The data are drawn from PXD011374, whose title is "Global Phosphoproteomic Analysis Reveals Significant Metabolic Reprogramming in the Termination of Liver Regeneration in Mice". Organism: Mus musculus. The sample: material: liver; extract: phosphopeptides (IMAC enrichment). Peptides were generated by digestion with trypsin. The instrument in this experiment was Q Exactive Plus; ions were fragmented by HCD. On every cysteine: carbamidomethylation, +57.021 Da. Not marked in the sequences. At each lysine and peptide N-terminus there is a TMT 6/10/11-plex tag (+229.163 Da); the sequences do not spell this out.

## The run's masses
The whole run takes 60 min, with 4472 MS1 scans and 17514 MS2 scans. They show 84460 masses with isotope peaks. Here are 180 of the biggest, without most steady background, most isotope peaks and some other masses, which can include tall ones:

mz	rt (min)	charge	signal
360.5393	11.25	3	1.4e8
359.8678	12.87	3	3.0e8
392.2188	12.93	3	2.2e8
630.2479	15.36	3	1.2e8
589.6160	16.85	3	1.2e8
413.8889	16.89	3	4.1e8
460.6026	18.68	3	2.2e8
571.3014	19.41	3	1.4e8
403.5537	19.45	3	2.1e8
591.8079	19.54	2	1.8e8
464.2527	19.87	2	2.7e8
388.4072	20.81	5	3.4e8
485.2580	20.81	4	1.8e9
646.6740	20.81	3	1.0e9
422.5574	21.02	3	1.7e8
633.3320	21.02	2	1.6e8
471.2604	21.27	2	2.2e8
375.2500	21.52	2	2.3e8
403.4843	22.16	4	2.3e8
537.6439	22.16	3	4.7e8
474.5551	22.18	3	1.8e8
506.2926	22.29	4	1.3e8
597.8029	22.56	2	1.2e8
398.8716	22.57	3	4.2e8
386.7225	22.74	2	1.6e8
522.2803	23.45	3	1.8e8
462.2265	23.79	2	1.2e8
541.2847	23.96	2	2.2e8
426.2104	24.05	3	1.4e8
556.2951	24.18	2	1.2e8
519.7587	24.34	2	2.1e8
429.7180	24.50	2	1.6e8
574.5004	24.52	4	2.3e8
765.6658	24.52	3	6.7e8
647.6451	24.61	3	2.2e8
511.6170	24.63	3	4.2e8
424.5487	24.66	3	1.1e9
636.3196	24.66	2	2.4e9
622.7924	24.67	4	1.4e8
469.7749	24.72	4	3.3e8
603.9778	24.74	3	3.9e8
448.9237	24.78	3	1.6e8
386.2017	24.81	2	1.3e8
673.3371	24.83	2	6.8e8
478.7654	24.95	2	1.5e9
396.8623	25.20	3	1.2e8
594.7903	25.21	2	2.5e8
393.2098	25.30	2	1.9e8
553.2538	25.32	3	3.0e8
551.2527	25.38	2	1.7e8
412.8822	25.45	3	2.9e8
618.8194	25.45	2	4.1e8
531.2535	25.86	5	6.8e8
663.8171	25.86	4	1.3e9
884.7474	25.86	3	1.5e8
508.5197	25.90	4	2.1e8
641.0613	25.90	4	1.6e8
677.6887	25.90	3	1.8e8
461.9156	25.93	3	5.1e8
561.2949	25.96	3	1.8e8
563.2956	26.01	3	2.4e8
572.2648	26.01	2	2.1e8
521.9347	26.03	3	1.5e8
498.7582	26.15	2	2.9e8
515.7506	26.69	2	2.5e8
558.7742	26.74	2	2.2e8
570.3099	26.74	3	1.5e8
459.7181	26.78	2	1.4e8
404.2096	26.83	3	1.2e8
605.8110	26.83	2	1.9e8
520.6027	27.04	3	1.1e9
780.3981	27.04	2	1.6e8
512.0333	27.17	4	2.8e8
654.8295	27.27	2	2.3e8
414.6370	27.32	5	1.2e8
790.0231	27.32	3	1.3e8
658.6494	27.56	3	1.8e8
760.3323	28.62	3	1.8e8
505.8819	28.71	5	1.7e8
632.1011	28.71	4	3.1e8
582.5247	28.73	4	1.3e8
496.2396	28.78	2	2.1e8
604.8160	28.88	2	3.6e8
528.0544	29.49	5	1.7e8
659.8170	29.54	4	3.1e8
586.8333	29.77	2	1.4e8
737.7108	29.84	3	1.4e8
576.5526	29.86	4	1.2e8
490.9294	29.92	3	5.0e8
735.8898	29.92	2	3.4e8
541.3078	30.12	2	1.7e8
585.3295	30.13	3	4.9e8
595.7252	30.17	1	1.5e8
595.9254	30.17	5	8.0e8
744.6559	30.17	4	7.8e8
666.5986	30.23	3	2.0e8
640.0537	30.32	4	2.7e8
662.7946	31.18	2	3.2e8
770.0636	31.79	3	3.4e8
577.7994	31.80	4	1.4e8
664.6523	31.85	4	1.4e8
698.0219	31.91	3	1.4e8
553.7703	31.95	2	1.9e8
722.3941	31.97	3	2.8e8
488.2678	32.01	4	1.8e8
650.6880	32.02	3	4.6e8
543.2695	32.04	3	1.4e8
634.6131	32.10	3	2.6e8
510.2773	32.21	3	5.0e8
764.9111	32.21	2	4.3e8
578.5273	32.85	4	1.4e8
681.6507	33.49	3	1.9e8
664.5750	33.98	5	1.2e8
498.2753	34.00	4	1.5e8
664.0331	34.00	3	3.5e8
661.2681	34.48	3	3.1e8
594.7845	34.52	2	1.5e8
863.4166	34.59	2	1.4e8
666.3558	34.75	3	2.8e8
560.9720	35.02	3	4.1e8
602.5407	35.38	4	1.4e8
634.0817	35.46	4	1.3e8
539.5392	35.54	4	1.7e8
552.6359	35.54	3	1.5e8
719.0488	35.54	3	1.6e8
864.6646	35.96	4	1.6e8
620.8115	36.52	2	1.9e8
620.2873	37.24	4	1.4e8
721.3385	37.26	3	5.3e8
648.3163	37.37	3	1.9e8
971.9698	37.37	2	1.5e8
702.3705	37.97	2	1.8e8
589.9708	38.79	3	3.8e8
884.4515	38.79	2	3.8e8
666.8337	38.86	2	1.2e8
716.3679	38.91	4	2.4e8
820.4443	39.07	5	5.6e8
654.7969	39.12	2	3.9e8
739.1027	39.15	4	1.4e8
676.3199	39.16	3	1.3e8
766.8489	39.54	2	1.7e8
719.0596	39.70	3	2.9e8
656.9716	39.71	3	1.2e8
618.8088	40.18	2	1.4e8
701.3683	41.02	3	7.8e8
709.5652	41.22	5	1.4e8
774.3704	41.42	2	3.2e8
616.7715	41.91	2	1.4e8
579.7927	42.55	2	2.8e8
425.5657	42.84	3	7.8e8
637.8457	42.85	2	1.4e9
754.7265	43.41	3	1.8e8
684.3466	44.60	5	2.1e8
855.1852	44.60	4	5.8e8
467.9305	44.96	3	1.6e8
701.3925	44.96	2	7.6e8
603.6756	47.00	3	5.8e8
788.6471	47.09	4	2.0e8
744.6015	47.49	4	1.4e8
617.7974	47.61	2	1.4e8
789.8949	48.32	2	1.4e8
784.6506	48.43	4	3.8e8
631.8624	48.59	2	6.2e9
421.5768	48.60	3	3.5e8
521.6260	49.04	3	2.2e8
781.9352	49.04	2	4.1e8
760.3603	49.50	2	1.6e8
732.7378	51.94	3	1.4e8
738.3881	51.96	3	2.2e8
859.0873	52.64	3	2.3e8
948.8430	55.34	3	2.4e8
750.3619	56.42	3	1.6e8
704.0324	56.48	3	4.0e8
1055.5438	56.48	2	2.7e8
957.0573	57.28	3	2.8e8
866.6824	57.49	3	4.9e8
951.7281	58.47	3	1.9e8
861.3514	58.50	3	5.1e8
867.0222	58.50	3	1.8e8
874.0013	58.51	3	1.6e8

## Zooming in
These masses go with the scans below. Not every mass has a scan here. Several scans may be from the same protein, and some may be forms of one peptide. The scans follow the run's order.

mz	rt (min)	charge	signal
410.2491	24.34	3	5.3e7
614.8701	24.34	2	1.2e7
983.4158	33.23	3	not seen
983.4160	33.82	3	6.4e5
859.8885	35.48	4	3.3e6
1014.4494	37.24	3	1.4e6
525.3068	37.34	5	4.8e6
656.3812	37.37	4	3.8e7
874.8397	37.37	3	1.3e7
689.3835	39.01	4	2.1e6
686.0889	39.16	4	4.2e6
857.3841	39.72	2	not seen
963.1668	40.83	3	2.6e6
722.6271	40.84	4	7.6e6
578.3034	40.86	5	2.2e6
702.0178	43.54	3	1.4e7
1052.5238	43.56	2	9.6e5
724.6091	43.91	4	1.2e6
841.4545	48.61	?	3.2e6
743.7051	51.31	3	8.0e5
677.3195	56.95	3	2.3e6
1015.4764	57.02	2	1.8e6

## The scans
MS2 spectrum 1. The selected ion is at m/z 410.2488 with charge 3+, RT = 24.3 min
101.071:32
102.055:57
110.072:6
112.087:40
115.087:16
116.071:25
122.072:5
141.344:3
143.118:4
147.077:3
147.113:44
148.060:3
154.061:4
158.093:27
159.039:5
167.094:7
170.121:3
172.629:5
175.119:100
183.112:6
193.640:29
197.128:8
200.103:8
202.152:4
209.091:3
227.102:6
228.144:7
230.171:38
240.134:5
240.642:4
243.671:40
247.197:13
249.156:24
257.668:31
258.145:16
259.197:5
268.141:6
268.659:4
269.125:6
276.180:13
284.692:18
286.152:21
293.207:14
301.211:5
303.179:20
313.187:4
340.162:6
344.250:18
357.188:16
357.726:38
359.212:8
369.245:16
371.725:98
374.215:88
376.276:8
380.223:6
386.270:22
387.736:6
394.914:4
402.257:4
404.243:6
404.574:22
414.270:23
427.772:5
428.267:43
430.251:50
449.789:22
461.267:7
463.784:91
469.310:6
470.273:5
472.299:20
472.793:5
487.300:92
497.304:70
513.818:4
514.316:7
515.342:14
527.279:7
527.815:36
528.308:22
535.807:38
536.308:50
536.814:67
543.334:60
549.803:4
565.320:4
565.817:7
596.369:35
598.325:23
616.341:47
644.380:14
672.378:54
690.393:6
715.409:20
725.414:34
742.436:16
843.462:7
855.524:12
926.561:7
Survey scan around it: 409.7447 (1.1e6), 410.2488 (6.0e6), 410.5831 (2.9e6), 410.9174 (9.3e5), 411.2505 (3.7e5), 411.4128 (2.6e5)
Candidate peptides:
#1 RQVEIAQR, near certain, 99%
Protein: Argininosuccinate synthase (Ass1, P16460)
Assignments: 101.071 (immonium Q) | 102.055 (immonium E) | 112.087 (immonium R-NH3) | 158.093 (y1-NH3) | 175.119 (y1) | 193.640 (b1++) | 200.103 (internal AQ) | 230.171 (intact tag) | 249.156 (b2-NH3++) | 257.668 (b2++) | 286.152 (y2-NH3) | 303.179 (y2) | 313.187 (internal IAQ) | 357.188 (y3-NH3) | 371.725 (b4++) | 374.215 (y3) | 386.270 (b1) | 404.243 (precursor-H2O+++) | 404.574 (precursor-NH3+++) | 428.267 (b5++) | 463.784 (b6++) | 470.273 (y4-NH3) | 487.300 (y4) | 497.304 (b2-NH3) | 527.815 (b7++) | 596.369 (b3-NH3) | 598.325 (y5-H2O) | 616.341 (y5) | 715.409 (y6) | 725.414 (b4-NH3) | 742.436 (b4) | 843.462 (y7) | 855.524 (b5) | 926.561 (b6)

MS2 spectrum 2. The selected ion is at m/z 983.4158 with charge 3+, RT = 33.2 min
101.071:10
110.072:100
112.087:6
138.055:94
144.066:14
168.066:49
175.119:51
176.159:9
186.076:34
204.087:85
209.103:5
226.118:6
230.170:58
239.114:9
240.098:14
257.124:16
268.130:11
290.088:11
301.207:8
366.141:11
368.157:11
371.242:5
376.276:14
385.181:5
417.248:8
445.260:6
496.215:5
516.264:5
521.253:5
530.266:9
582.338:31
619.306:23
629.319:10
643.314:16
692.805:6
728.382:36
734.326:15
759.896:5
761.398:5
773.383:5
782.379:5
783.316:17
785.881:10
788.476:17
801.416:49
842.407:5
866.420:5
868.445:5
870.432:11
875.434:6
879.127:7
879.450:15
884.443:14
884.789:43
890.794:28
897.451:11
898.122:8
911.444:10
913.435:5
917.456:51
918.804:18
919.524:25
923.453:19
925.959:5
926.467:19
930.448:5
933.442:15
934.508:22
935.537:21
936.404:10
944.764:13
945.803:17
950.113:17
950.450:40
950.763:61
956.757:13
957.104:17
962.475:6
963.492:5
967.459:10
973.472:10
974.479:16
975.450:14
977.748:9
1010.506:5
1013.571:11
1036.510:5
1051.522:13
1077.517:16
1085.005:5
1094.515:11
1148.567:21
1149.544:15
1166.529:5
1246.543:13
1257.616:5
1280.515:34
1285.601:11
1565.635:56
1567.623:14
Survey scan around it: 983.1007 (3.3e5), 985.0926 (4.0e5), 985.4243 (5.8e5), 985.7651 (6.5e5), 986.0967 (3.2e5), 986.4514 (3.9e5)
Candidate peptides:
#1 SSS[+79.9663]SVTTSEAHPSTPCSSDDSDLER, long shot, 25%
#2 S[+79.9663]SSSVTTSEAHPSTPCSSDDSDLER, long shot, 20%
#3 SS[+79.9663]SSVTTSEAHPSTPCSSDDSDLER, long shot, 20%
#4 SSSS[+79.9663]VTTSEAHPSTPCSSDDSDLER, long shot, 15%
#5 something unlisted, long shot, 20%
Too few site-determining ions to place the modification firmly.
Protein: Vasodilator-stimulated phosphoprotein (Vasp, P70460), if the peptide is right
Assignments (first sequence): 110.072 (immonium H) | 112.087 (immonium R-NH3) | 175.119 (y1) | 230.170 (intact tag) | 417.248 (y3) | 619.306 (y5) | 643.314 (b11-H3PO4++) | 734.326 (y6) | 783.316 (y14++) | 785.881 (b14-H3PO4++) | 936.404 (y8) | 950.763 (precursor-H3PO4+++) | 977.748 (precursor-NH3+++) | 1077.517 (b9-H3PO4) | 1148.567 (b10-H3PO4) | 1246.543 (b10) | 1280.515 (y11) | 1285.601 (b11-H3PO4) | 1565.635 (y14)

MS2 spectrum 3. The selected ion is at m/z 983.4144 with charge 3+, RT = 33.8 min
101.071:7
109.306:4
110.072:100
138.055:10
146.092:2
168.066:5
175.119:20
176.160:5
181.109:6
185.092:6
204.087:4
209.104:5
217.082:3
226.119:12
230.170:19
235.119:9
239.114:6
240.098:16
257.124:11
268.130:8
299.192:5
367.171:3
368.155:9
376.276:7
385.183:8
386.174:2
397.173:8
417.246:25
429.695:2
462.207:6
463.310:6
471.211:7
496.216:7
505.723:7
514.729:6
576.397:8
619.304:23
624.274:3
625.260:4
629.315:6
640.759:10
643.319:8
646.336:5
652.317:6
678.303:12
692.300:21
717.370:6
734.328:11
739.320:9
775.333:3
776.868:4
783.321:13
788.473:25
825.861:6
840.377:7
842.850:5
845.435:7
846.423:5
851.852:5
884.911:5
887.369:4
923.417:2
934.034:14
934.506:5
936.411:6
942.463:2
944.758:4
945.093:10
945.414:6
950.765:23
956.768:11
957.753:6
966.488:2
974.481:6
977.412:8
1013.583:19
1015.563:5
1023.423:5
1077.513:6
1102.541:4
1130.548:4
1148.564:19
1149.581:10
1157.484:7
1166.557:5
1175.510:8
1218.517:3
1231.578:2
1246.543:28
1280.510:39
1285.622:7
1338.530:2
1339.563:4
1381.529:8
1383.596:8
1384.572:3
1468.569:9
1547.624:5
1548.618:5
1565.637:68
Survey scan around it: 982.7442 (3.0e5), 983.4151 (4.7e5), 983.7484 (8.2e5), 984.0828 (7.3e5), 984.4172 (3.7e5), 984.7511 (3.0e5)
Candidate peptides:
#1 S[+79.9663]SSSVTTSEAHPSTPCSSDDSDLER, very likely, 85%
#2 SSS[+79.9663]SVTTSEAHPSTPCSSDDSDLER, long shot, 5%
#3 SS[+79.9663]SSVTTSEAHPSTPCSSDDSDLER, long shot, 5%
Too few site-determining ions to place the modification firmly.
Protein: Vasodilator-stimulated phosphoprotein (Vasp, P70460)
Assignments (first sequence): 110.072 (immonium H) | 175.119 (y1) | 181.109 (internal AH-CO) | 185.092 (internal PS) | 209.104 (internal AH) | 217.082 (internal SE) | 230.170 (intact tag) | 235.119 (internal HP) | 397.173 (b1) | 417.246 (y3) | 619.304 (y5) | 640.759 (y11++) | 643.319 (b11-H3PO4++) | 692.300 (b11++) | 734.328 (y6) | 739.320 (b5-H2O) | 775.333 (b13-H2O++) | 783.321 (y14++) | 825.861 (b14-H2O++) | 840.377 (b6-H2O) | 842.850 (y15-H2O++) | 851.852 (y15++) | 887.369 (y16++) | 950.765 (precursor-H3PO4+++) | 977.412 (precursor-H2O+++) | 1023.423 (y9) | 1077.513 (b9-H3PO4) | 1148.564 (b10-H3PO4) | 1157.484 (b9-H2O) | 1175.510 (b9) | 1246.543 (b10) | 1280.510 (y11) | 1285.622 (b11-H3PO4) | 1383.596 (b11) | 1468.569 (y13) | 1547.624 (y14-H2O) | 1548.618 (y14-NH3) | 1565.637 (y14)

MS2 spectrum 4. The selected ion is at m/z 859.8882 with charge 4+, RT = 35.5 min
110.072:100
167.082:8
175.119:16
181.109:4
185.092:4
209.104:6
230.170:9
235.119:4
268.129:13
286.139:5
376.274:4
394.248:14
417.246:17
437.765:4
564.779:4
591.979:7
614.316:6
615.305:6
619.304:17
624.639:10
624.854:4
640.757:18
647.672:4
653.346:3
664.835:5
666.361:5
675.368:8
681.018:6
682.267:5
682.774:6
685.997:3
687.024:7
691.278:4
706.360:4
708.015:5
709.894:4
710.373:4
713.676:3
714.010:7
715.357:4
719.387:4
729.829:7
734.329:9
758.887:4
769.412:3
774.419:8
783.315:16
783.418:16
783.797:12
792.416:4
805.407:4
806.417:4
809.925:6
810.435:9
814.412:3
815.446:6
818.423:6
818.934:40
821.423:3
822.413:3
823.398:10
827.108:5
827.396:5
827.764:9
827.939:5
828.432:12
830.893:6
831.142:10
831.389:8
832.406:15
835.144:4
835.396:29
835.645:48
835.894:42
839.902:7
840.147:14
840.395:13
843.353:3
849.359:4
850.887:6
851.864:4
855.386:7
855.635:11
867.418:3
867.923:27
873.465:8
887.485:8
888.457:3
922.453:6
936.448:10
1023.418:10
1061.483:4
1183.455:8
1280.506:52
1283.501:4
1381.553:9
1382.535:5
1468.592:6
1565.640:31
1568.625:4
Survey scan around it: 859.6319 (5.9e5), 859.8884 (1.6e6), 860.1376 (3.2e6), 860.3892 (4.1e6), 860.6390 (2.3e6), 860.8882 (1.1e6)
Against scan 3, this peptide measures about 488.30 Da heavier. The peaks in common include scan 3's y6, y9, y11, y11++, y13, y14, y14++ and y15++. Moved by the same mass, divided by the ion's charge: scan 3's b11++ to 936.448 (b13++ here).
Candidate peptides:
#1 MKS[+79.9663]SSSVTTSEAHPSTPCSSDDSDLER, likely, 80%
#2 MKSS[+79.9663]SSVTTSEAHPSTPCSSDDSDLER, long shot, 15%
Too few site-determining ions to place the modification firmly.
Protein: Vasodilator-stimulated phosphoprotein (Vasp, P70460)
Assignments (first sequence): 110.072 (immonium H) | 167.082 (internal PS-H2O) | 175.119 (y1) | 181.109 (internal AH-CO) | 185.092 (internal PS) | 209.104 (internal AH) | 230.170 (intact tag) | 235.119 (internal HP) | 268.129 (internal PST-H2O) | 286.139 (internal PST) | 394.248 (b3-H3PO4++) | 417.246 (y3) | 437.765 (b4-H3PO4++) | 564.779 (b6-H2O++) | 614.316 (b7-H2O++) | 619.304 (y5) | 624.639 (b13+++) | 624.854 (b8-H3PO4++) | 640.757 (y11++) | 664.835 (b8-H2O++) | 682.267 (y12-H2O++) | 682.774 (y12-NH3++) | 685.997 (b15+++) | 691.278 (y12++) | 715.357 (b9-H2O++) | 734.329 (y6) | 758.887 (b10-H2O++) | 783.315 (y14++) | 783.418 (b11-H3PO4++) | 818.934 (b12-H3PO4++) | 823.398 (b11-H2O++) | 832.406 (b11++) | 835.396 (precursor-H3PO4++++) | 835.645 (precursor-H3PO4++++ isotope) | 835.894 (precursor-H3PO4++++ 2nd isotope) | 849.359 (y7) | 851.864 (y15++) | 855.386 (precursor-H2O++++) | 855.635 (precursor-NH3++++) | 867.923 (b12++) | 936.448 (b13++) | 1023.418 (y9) | 1183.455 (y10) | 1280.506 (y11) | 1381.553 (y12) | 1468.592 (y13) | 1565.640 (y14)

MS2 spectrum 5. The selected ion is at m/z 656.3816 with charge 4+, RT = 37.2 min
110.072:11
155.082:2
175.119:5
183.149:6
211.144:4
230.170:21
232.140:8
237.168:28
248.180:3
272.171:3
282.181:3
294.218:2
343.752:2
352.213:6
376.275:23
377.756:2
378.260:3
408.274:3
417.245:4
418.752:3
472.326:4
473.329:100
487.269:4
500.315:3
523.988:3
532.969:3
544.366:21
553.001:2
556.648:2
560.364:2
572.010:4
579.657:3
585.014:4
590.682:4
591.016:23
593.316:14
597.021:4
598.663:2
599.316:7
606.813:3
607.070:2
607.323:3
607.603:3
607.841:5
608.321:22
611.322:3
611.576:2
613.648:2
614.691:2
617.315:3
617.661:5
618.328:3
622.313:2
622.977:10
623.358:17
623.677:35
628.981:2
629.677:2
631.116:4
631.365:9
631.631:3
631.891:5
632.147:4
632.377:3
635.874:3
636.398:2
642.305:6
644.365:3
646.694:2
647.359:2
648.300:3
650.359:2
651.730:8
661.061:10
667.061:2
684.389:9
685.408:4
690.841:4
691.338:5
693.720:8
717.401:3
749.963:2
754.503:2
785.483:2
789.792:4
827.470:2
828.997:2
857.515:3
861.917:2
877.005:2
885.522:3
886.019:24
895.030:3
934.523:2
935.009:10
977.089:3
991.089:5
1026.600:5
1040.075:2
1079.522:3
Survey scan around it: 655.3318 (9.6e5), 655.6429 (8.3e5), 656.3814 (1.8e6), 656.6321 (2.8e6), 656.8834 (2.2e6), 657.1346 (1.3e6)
Candidate peptides:
#1 KVS[+79.9663]KQEEASGGPLAPK, very likely, 95%
Protein: Vasodilator-stimulated phosphoprotein (Vasp, P70460)
Assignments: 155.082 (internal GP) | 183.149 (internal PL-CO) | 211.144 (internal PL) | 230.170 (intact tag) | 237.168 (y2++) | 282.181 (internal PLA) | 294.218 (b1++) | 343.752 (b2++) | 376.275 (y1) | 377.756 (y5++) | 378.260 (b3-H3PO4++) | 473.329 (y2) | 532.969 (b7+++) | 544.366 (y3) | 556.648 (b8+++) | 590.682 (y13+++) | 623.677 (b11+++) | 631.891 (precursor-H3PO4++++) | 632.147 (precursor-H3PO4++++ isotope) | 693.720 (b13+++) | 717.401 (b14+++) | 749.963 (b7-H3PO4++) | 754.503 (y5) | 785.483 (b8-H3PO4++) | 828.997 (b9-H3PO4++) | 857.515 (b10-H3PO4++) | 877.005 (y13-NH3++) | 886.019 (b11-H3PO4++) | 935.009 (b11++) | 991.089 (b13-H3PO4++) | 1040.075 (b13++)

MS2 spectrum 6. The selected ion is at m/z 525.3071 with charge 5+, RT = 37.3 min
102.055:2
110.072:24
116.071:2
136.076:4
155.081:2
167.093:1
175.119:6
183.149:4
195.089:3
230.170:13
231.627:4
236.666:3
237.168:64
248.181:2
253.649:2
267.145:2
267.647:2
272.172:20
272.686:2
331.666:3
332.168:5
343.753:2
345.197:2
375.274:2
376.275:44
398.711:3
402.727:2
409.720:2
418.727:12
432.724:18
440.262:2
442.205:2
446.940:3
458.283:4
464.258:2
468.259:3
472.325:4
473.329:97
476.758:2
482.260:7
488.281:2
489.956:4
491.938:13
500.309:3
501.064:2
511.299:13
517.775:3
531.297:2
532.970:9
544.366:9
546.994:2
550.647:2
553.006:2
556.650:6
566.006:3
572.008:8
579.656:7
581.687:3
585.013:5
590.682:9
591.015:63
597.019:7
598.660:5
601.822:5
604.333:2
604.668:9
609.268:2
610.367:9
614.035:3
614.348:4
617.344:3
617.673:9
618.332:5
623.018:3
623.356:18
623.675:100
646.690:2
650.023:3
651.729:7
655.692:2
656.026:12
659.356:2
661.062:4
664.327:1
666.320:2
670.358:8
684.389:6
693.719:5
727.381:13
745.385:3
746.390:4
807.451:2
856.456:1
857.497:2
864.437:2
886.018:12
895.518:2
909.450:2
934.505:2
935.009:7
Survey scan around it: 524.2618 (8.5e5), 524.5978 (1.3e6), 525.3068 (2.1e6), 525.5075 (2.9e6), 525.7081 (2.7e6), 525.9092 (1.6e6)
The same neutral mass as scan 5, at another charge and at about the same time. A modification may sit on another residue here, which would move the fragments between the two sites. Shared peaks include that scan's b2++, b11++, b11+++, b13+++, y1, y2, y2++ and y3.
Candidate peptides:
#1 KVSKQEEAS[+79.9663]GGPLAPK, likely, 80%
#2 KVS[+79.9663]KQEEASGGPLAPK, long shot, 20%
Too few site-determining ions to place the modification firmly.
Protein: Vasodilator-stimulated phosphoprotein (Vasp, P70460)
Assignments (first sequence): 102.055 (immonium E) | 155.081 (internal GP) | 230.170 (intact tag) | 237.168 (y2++) | 272.686 (y3++) | 343.753 (b2++) | 376.275 (y1) | 473.329 (y2) | 544.366 (y3) | 604.668 (b10+++) | 623.675 (b11+++) | 656.026 (b12+++) | 693.719 (b13+++) | 886.018 (b11-H3PO4++) | 935.009 (b11++)

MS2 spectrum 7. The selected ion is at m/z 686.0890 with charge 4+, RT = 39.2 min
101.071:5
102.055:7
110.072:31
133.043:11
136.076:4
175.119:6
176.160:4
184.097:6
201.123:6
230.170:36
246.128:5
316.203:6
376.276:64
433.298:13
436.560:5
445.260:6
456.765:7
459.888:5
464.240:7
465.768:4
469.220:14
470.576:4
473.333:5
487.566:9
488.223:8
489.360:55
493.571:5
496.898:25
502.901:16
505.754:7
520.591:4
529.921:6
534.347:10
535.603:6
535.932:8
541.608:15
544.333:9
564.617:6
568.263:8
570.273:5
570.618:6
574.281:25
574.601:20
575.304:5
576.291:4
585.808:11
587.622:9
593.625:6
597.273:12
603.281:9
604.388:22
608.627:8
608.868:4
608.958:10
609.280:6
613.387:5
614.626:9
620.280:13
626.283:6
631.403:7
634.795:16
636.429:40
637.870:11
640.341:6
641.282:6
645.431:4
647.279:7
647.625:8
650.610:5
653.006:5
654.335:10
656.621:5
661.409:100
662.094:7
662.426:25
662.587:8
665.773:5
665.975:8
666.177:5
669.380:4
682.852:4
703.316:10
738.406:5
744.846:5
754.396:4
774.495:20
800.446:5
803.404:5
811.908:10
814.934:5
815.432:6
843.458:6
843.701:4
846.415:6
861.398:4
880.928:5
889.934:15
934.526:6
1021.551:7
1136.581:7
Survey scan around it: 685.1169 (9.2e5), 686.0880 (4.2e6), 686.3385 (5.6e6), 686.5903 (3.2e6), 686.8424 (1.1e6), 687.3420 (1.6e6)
Candidate peptides:
#1 RRVSS[+79.9663]DEEHTVDSCIGDIK, toss-up, 55%
#2 RRVS[+79.9663]SDEEHTVDSCIGDIK, toss-up, 45%
Too few site-determining ions to place the modification firmly.
Protein: Ubiquitin carboxyl-terminal hydrolase 34 (Usp34, Q6ZQ93)
Assignments (first sequence): 102.055 (immonium E) | 110.072 (immonium H) | 133.043 (immonium C(cam)) | 201.123 (internal TV) | 230.170 (intact tag) | 376.276 (y1) | 456.765 (b6-H3PO4++) | 469.220 (b9+++) | 489.360 (y2) | 502.901 (b10+++) | 505.754 (b6++) | 570.273 (b7++) | 585.808 (b8-H3PO4++) | 603.281 (b13+++) | 604.388 (y3) | 626.283 (b8-NH3++) | 634.795 (b8++) | 654.335 (b9-H3PO4++) | 656.621 (b14+++) | 661.409 (y4) | 744.846 (b10-H2O++) | 754.396 (b11-H3PO4++) | 774.495 (y5) | 811.908 (b12-H3PO4++) | 934.526 (y6) | 1021.551 (y7) | 1136.581 (y8)

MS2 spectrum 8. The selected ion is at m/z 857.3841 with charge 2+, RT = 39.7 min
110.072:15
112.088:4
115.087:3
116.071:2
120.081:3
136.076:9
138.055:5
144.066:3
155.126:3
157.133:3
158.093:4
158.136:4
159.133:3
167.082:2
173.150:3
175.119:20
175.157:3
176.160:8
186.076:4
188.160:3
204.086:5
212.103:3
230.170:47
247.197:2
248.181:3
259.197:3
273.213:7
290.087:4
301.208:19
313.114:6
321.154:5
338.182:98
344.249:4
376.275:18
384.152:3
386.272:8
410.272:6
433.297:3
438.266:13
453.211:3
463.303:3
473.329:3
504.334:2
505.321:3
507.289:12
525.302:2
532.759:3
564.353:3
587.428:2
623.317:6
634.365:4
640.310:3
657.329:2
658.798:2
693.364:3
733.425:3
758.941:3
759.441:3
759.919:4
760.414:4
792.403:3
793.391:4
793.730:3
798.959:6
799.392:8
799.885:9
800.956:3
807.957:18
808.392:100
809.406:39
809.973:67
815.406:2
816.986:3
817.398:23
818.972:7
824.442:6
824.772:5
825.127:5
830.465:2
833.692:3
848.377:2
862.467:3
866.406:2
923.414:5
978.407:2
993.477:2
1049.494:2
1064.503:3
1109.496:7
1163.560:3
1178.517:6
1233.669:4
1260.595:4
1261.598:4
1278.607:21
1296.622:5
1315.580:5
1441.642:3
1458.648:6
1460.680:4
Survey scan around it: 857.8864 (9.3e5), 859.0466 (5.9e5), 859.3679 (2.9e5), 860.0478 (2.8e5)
Candidate peptides:
#1 AHS[+79.9663]WGNEAVDYR, near certain, 99%
Protein: Isoform 3 of Bridge-like lipid transfer protein family member 1 (Bltp1, A2AAE1-3)
Assignments: 110.072 (immonium H) | 112.088 (immonium R-NH3) | 136.076 (immonium Y) | 158.093 (y1-NH3) | 175.119 (y1) | 230.170 (intact tag) | 273.213 (a1) | 301.208 (b1) | 321.154 (y2-NH3) | 338.182 (y2) | 410.272 (a2) | 438.266 (b2) | 453.211 (y3) | 507.289 (b3-H3PO4) | 532.759 (b8-H3PO4++) | 623.317 (y5) | 693.364 (b4-H3PO4) | 808.392 (precursor-H3PO4++) | 848.377 (b5) | 866.406 (y7) | 923.414 (y8) | 993.477 (b7-H3PO4) | 1064.503 (b8-H3PO4) | 1109.496 (y9) | 1178.517 (y10-H3PO4) | 1278.607 (b10-H3PO4) | 1315.580 (y11-H3PO4)

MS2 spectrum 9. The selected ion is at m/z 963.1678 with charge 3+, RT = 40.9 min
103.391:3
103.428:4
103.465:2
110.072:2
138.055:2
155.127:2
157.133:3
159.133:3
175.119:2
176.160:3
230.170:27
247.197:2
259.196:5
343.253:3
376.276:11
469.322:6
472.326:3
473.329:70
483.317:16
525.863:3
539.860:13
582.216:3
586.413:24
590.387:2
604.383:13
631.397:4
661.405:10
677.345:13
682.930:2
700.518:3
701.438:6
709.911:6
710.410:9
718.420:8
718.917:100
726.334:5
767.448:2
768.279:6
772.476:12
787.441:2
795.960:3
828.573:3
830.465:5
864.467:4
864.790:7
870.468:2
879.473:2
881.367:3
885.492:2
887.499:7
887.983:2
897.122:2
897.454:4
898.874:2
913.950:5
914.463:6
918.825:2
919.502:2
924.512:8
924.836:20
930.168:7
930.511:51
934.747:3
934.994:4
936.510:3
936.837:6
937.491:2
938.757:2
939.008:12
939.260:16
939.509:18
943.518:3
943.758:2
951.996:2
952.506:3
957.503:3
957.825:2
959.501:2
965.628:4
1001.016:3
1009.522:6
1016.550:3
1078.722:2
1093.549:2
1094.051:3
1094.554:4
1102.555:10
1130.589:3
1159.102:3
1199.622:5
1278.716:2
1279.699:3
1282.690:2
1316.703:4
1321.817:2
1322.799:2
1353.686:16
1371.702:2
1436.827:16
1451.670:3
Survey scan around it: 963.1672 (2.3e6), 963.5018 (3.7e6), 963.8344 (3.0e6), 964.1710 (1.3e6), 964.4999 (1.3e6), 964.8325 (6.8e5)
Candidate peptides:
#1 IKQHLENDPGS[+79.9663]NEDADIPK, near certain, 99%
Protein: Thioredoxin-like protein 1 (Txnl1, Q8CDN6)
Assignments: 110.072 (immonium H) | 230.170 (intact tag) | 343.253 (b1) | 376.276 (y1) | 473.329 (y2) | 483.317 (b4++) | 539.860 (b5++) | 586.413 (y3) | 604.383 (b6++) | 661.405 (b7++) | 677.345 (y11-H3PO4++) | 700.518 (b2) | 701.438 (y4) | 709.911 (b8-H2O++) | 710.410 (b8-NH3++) | 718.917 (b8++) | 726.334 (y11++) | 767.448 (b9++) | 772.476 (y5) | 787.441 (b10-NH3++) | 795.960 (b10++) | 828.573 (b3) | 830.465 (b11-H3PO4++) | 870.468 (y6-NH3) | 887.499 (y6) | 930.511 (precursor-H3PO4+++) | 951.996 (b13-H3PO4++) | 965.628 (b4) | 1009.522 (b14-H3PO4++) | 1016.550 (y7) | 1078.722 (b5) | 1102.555 (b16-H3PO4++) | 1130.589 (y8) | 1159.102 (b17-H3PO4++) | 1199.622 (y9-H3PO4) | 1353.686 (y11-H3PO4) | 1436.827 (b8) | 1451.670 (y11)

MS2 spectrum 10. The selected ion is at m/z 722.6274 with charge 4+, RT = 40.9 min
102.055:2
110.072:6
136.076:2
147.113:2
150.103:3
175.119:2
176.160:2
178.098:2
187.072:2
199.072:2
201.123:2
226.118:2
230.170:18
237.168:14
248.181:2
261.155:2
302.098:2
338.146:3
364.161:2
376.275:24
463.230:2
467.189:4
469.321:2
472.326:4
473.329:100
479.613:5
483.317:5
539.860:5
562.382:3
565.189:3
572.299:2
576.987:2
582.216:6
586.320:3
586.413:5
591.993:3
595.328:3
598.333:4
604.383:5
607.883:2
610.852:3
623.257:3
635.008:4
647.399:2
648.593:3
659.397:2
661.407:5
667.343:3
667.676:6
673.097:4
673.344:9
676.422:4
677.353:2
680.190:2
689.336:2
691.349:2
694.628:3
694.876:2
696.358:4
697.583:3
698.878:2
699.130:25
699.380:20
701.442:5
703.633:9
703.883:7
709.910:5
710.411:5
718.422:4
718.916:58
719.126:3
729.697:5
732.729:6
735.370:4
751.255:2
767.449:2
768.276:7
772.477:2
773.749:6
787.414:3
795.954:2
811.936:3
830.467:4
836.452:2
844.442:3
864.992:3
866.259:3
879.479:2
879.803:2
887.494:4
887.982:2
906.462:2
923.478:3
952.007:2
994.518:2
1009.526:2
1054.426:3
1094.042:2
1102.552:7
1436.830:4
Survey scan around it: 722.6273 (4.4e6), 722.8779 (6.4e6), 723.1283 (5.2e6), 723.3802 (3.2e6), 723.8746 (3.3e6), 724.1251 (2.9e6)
The same neutral mass as scan 9, at another charge and at about the same time. The peaks in common include that scan's b8++, b9++, b10++, y1, y2, y3, y4 and y5.
Candidate peptides:
#1 IKQHLENDPGS[+79.9663]NEDADIPK, near certain, 99%
Protein: Thioredoxin-like protein 1 (Txnl1, Q8CDN6)
Assignments: 102.055 (immonium E) | 110.072 (immonium H) | 187.072 (internal DA) | 230.170 (intact tag) | 237.168 (y2++) | 302.098 (internal DAD) | 376.275 (y1) | 473.329 (y2) | 479.613 (b8+++) | 483.317 (b4++) | 539.860 (b5++) | 586.413 (y3) | 604.383 (b6++) | 661.407 (b7++) | 677.353 (y11-H3PO4++) | 680.190 (internal PGS[+79.9663]NED) | 701.442 (y4) | 709.910 (b8-H2O++) | 710.411 (b8-NH3++) | 718.916 (b8++) | 767.449 (b9++) | 772.477 (y5) | 795.954 (b10++) | 830.467 (b11-H3PO4++) | 952.007 (b13-H3PO4++) | 1009.526 (b14-H3PO4++) | 1102.552 (b16-H3PO4++) | 1436.830 (b8)

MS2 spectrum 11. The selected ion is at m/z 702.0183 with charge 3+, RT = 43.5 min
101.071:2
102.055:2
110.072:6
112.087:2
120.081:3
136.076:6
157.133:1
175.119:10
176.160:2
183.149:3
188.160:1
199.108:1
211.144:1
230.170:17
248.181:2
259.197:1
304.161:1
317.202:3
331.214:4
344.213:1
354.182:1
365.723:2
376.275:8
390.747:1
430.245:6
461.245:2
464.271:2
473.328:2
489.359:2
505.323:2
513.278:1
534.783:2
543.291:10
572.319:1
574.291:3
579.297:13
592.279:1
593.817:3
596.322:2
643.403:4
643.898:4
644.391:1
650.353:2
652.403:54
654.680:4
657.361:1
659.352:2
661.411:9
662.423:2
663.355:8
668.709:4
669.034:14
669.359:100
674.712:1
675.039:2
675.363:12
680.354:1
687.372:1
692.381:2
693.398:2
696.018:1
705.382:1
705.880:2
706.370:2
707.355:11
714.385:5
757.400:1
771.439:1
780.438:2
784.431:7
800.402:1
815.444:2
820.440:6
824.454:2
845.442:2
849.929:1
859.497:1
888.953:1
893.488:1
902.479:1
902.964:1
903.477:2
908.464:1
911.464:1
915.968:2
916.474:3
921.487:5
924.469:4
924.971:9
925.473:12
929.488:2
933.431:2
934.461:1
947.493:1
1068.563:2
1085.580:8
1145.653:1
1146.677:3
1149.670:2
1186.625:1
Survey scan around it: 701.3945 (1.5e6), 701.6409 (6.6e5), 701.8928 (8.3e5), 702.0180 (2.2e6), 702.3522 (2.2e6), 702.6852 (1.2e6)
Candidate peptides:
#1 SFDQLTPEES[+79.9663]KER, near certain, 99%
Protein: Calumenin (Calu, O35887)
Assignments: 101.071 (immonium Q) | 102.055 (immonium E) | 112.087 (immonium R-NH3) | 120.081 (immonium F) | 175.119 (y1) | 199.108 (internal TP) | 230.170 (intact tag) | 304.161 (y2) | 317.202 (b1) | 331.214 (y3++) | 365.723 (y4-H3PO4++) | 430.245 (y5-H3PO4++) | 464.271 (b2) | 543.291 (y7-H3PO4++) | 579.297 (b3) | 592.279 (y7++) | 593.817 (y8-H3PO4++) | 643.403 (y3-H2O) | 644.391 (y3-NH3) | 650.353 (y9-H3PO4++) | 669.359 (precursor-H3PO4+++) | 696.018 (precursor-H2O+++) | 707.355 (b4) | 714.385 (y10-H3PO4++) | 820.440 (b5) | 845.442 (y12-H3PO4++) | 893.488 (a6) | 903.477 (b6-H2O) | 916.474 (b12-H3PO4++) | 921.487 (b6) | 1085.580 (y7-H3PO4) | 1186.625 (y8-H3PO4)

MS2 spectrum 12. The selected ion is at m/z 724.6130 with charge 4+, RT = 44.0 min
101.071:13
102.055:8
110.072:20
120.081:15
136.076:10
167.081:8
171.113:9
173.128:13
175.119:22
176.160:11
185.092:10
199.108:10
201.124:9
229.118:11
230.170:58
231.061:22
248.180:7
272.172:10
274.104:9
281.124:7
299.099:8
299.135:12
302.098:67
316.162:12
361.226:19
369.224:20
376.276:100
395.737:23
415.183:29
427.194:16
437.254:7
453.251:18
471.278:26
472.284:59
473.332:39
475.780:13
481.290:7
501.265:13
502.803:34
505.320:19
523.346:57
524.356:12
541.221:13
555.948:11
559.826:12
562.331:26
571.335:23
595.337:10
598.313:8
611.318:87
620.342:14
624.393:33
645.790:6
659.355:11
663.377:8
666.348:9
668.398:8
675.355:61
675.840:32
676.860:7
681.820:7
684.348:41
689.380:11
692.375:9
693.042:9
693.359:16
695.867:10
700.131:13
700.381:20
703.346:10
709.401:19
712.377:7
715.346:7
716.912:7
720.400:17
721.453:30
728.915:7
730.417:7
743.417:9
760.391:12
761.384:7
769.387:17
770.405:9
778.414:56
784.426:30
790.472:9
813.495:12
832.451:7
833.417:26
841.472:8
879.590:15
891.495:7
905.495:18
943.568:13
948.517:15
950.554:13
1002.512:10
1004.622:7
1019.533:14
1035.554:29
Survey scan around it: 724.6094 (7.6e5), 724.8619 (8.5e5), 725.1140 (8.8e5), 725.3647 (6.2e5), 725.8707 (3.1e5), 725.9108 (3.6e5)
Candidate peptides:
#1 EKTGS[+79.9663]PTPSNQLNDS[+79.9663]PTFK, likely, 80%
#2 EKTGSPT[+79.9663]PSNQLNDS[+79.9663]PTFK, long shot, 10%
Too few site-determining ions to place the modification firmly.
Protein: Histone-lysine N-methyltransferase SETD2 (Setd2, E9Q5F9)
Assignments (first sequence): 101.071 (immonium Q) | 102.055 (immonium E) | 120.081 (immonium F) | 230.170 (intact tag) | 281.124 (internal PSN-H2O) | 299.135 (internal PSN) | 361.226 (y4++) | 376.276 (y1) | 395.737 (y5-H3PO4++) | 427.194 (internal PSNQ) | 453.251 (y6-H3PO4++) | 472.284 (b5-H3PO4++) | 523.346 (y2) | 571.335 (b7-H3PO4++) | 611.318 (b7-H2O++) | 624.393 (y3) | 663.377 (b9-H3PO4++) | 720.400 (b10-H3PO4++) | 721.453 (y4) | 769.387 (b10++) | 784.426 (b11-H3PO4++) | 790.472 (y5-H3PO4) | 833.417 (b11++) | 905.495 (y6-H3PO4) | 943.568 (b5-H3PO4) | 1019.533 (y7-H3PO4)

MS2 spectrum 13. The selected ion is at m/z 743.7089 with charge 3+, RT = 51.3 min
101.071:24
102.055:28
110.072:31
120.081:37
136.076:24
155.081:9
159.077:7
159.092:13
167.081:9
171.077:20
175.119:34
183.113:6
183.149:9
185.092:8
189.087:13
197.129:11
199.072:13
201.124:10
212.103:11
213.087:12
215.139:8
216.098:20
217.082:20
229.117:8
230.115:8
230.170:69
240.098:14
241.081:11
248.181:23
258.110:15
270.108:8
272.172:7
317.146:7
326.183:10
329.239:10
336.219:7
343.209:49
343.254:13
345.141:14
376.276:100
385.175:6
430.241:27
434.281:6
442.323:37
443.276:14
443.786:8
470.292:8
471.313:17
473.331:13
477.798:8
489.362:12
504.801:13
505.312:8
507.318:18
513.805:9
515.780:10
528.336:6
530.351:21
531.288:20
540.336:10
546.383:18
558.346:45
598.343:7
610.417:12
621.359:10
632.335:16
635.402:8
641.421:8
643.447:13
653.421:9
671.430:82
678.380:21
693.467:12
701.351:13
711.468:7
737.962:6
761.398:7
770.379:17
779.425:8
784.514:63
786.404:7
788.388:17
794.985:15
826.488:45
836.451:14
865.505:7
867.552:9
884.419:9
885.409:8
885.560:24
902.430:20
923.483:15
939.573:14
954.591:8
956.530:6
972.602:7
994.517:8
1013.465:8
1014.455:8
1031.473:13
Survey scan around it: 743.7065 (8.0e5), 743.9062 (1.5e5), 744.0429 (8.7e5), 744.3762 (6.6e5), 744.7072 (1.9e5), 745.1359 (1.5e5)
Candidate peptides:
#1 LQSLLTSQENSS[+79.9663]TTSPAR, likely, 75%
#2 LQSLLTSQENS[+79.9663]STTSPAR, long shot, 15%
Too few site-determining ions to place the modification firmly.
Protein: Complement component receptor 1-like protein (Cr1l, Q64735)
Assignments (first sequence): 101.071 (immonium Q) | 102.055 (immonium E) | 175.119 (y1) | 230.170 (intact tag) | 317.146 (internal TSQ) | 326.183 (y3-NH3) | 343.209 (y3) | 343.254 (b1) | 345.141 (internal SQE) | 430.241 (y4) | 471.313 (b2) | 530.351 (a3) | 531.288 (y5) | 540.336 (b3-H2O) | 558.346 (b3) | 632.335 (y6) | 653.421 (b4-H2O) | 671.430 (b4) | 784.514 (b5) | 788.388 (y8-H3PO4) | 867.552 (b6-H2O) | 885.560 (b6) | 902.430 (y9-H3PO4) | 954.591 (b7-H2O) | 972.602 (b7) | 1031.473 (y10-H3PO4)

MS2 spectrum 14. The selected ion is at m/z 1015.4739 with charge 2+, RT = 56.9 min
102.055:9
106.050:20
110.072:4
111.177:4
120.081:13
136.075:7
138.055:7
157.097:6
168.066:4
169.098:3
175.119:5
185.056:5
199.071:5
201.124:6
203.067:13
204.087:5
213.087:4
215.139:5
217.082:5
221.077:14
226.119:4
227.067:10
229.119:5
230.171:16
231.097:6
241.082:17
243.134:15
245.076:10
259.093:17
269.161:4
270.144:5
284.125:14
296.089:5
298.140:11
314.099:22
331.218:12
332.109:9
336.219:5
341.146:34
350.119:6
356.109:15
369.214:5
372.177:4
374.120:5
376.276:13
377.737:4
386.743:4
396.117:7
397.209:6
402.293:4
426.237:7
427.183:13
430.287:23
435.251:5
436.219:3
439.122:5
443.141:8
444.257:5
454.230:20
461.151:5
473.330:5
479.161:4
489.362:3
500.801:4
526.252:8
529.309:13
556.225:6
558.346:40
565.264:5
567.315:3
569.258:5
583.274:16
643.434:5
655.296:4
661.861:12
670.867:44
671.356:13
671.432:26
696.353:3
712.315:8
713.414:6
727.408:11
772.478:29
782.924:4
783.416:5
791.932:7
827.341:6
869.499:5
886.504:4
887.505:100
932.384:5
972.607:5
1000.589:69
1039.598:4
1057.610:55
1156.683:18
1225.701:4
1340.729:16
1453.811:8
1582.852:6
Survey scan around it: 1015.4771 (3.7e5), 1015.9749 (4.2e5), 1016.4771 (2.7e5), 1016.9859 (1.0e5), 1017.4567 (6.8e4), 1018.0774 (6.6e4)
Candidate peptides:
#1 TVQLTDLGVS[+79.9663]DLEEDS, near certain, 99%
Protein: ATP-dependent RNA helicase DDX55 (Ddx55, Q6ZPL9)
Assignments: 102.055 (immonium E) | 106.050 (y1) | 157.097 (internal GV) | 199.071 (internal TD-H2O) | 201.124 (internal DL-CO) | 203.067 (y2-H2O) | 215.139 (internal LT) | 217.082 (internal TD) | 221.077 (y2) | 227.067 (internal ED-H2O) | 229.119 (internal DL) | 230.171 (intact tag) | 231.097 (internal EE-CO) | 241.082 (internal EE-H2O) | 243.134 (internal LE) | 245.076 (internal ED) | 259.093 (internal EE) | 331.218 (b1) | 332.109 (y3-H2O) | 350.119 (y3) | 356.109 (internal EED-H2O) | 372.177 (internal LEE) | 374.120 (internal EED) | 396.117 (internal S[+79.9663]DL) | 402.293 (a2) | 430.287 (b2) | 439.122 (internal GVS[+79.9663]D) | 461.151 (y4-H2O) | 479.161 (y4) | 558.346 (b3) | 643.434 (a4) | 671.432 (b4) | 772.478 (b5) | 869.499 (b6-H2O) | 887.505 (b6) | 932.384 (y9-H3PO4) | 1000.589 (b7) | 1039.598 (b8-H2O) | 1057.610 (b8) | 1156.683 (b9) | 1225.701 (b10-H3PO4) | 1340.729 (b11-H3PO4) | 1453.811 (b12-H3PO4) | 1582.852 (b13-H3PO4)

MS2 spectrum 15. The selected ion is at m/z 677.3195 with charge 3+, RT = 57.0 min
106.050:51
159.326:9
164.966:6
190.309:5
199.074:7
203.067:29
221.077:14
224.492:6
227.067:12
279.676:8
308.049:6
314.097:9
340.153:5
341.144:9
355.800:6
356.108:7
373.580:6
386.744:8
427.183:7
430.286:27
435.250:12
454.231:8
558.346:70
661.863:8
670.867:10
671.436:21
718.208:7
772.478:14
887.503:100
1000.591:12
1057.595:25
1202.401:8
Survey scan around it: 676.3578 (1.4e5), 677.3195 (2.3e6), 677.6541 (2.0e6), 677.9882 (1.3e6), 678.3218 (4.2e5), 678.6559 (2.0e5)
The same neutral mass as scan 14, in a different charge state and at about the same time. Shared peaks include that scan's b2, b3, b4, b5, b6, b7, y1 and y2.
Candidate peptides:
#1 TVQLTDLGVS[+79.9663]DLEEDS, near certain, 99%
Protein: ATP-dependent RNA helicase DDX55 (Ddx55, Q6ZPL9)
Assignments: 106.050 (y1) | 203.067 (y2-H2O) | 221.077 (y2) | 430.286 (b2) | 558.346 (b3) | 671.436 (b4) | 772.478 (b5) | 887.503 (b6) | 1000.591 (b7)

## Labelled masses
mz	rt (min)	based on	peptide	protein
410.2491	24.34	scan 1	RQVEIAQR	Ass1
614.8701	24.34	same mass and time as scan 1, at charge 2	RQVEIAQR	Ass1
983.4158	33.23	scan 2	SSS[+79.9663]SVTTSEAHPSTPCSSDDSDLER (only a guess)	Vasp, if the peptide is right
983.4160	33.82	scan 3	S[+79.9663]SSSVTTSEAHPSTPCSSDDSDLER (site uncertain)	Vasp
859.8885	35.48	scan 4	MKS[+79.9663]SSSVTTSEAHPSTPCSSDDSDLER (site uncertain)	Vasp
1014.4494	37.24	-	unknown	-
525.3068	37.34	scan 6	KVSKQEEAS[+79.9663]GGPLAPK (site uncertain)	Vasp
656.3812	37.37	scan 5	KVS[+79.9663]KQEEASGGPLAPK	Vasp
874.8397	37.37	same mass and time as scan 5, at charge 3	KVS[+79.9663]KQEEASGGPLAPK	Vasp
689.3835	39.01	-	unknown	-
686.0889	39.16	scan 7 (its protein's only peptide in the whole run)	RRVSS[+79.9663]DEEHTVDSCIGDIK (site uncertain)	Usp34 (rests on one peptide)
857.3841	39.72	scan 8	AHS[+79.9663]WGNEAVDYR	Bltp1
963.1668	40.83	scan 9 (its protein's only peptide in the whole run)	IKQHLENDPGS[+79.9663]NEDADIPK	Txnl1 (rests on one peptide)
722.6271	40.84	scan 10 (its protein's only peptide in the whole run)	IKQHLENDPGS[+79.9663]NEDADIPK	Txnl1 (rests on one peptide)
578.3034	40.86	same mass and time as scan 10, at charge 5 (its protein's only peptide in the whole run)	IKQHLENDPGS[+79.9663]NEDADIPK	Txnl1 (rests on one peptide)
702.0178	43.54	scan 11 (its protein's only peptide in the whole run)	SFDQLTPEES[+79.9663]KER	Calu (rests on one peptide)
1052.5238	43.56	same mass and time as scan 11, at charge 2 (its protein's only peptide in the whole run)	SFDQLTPEES[+79.9663]KER	Calu (rests on one peptide)
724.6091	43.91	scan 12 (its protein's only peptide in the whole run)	EKTGS[+79.9663]PTPSNQLNDS[+79.9663]PTFK (site uncertain)	Setd2 (rests on one peptide)
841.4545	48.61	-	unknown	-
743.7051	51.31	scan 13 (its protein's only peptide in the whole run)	LQSLLTSQENSS[+79.9663]TTSPAR (site uncertain)	Cr1l (rests on one peptide)
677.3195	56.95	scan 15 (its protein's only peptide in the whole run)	TVQLTDLGVS[+79.9663]DLEEDS	Ddx55 (rests on one peptide)
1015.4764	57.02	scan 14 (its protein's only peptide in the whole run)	TVQLTDLGVS[+79.9663]DLEEDS	Ddx55 (rests on one peptide)

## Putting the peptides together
- Scans 3, 4, 5 and 6: 3 peptides of Vasodilator-stimulated phosphoprotein (Vasp, P70460). These scans cover residues 233-248 and 315-341 of its 375 residues. Scan 2 may belong here too.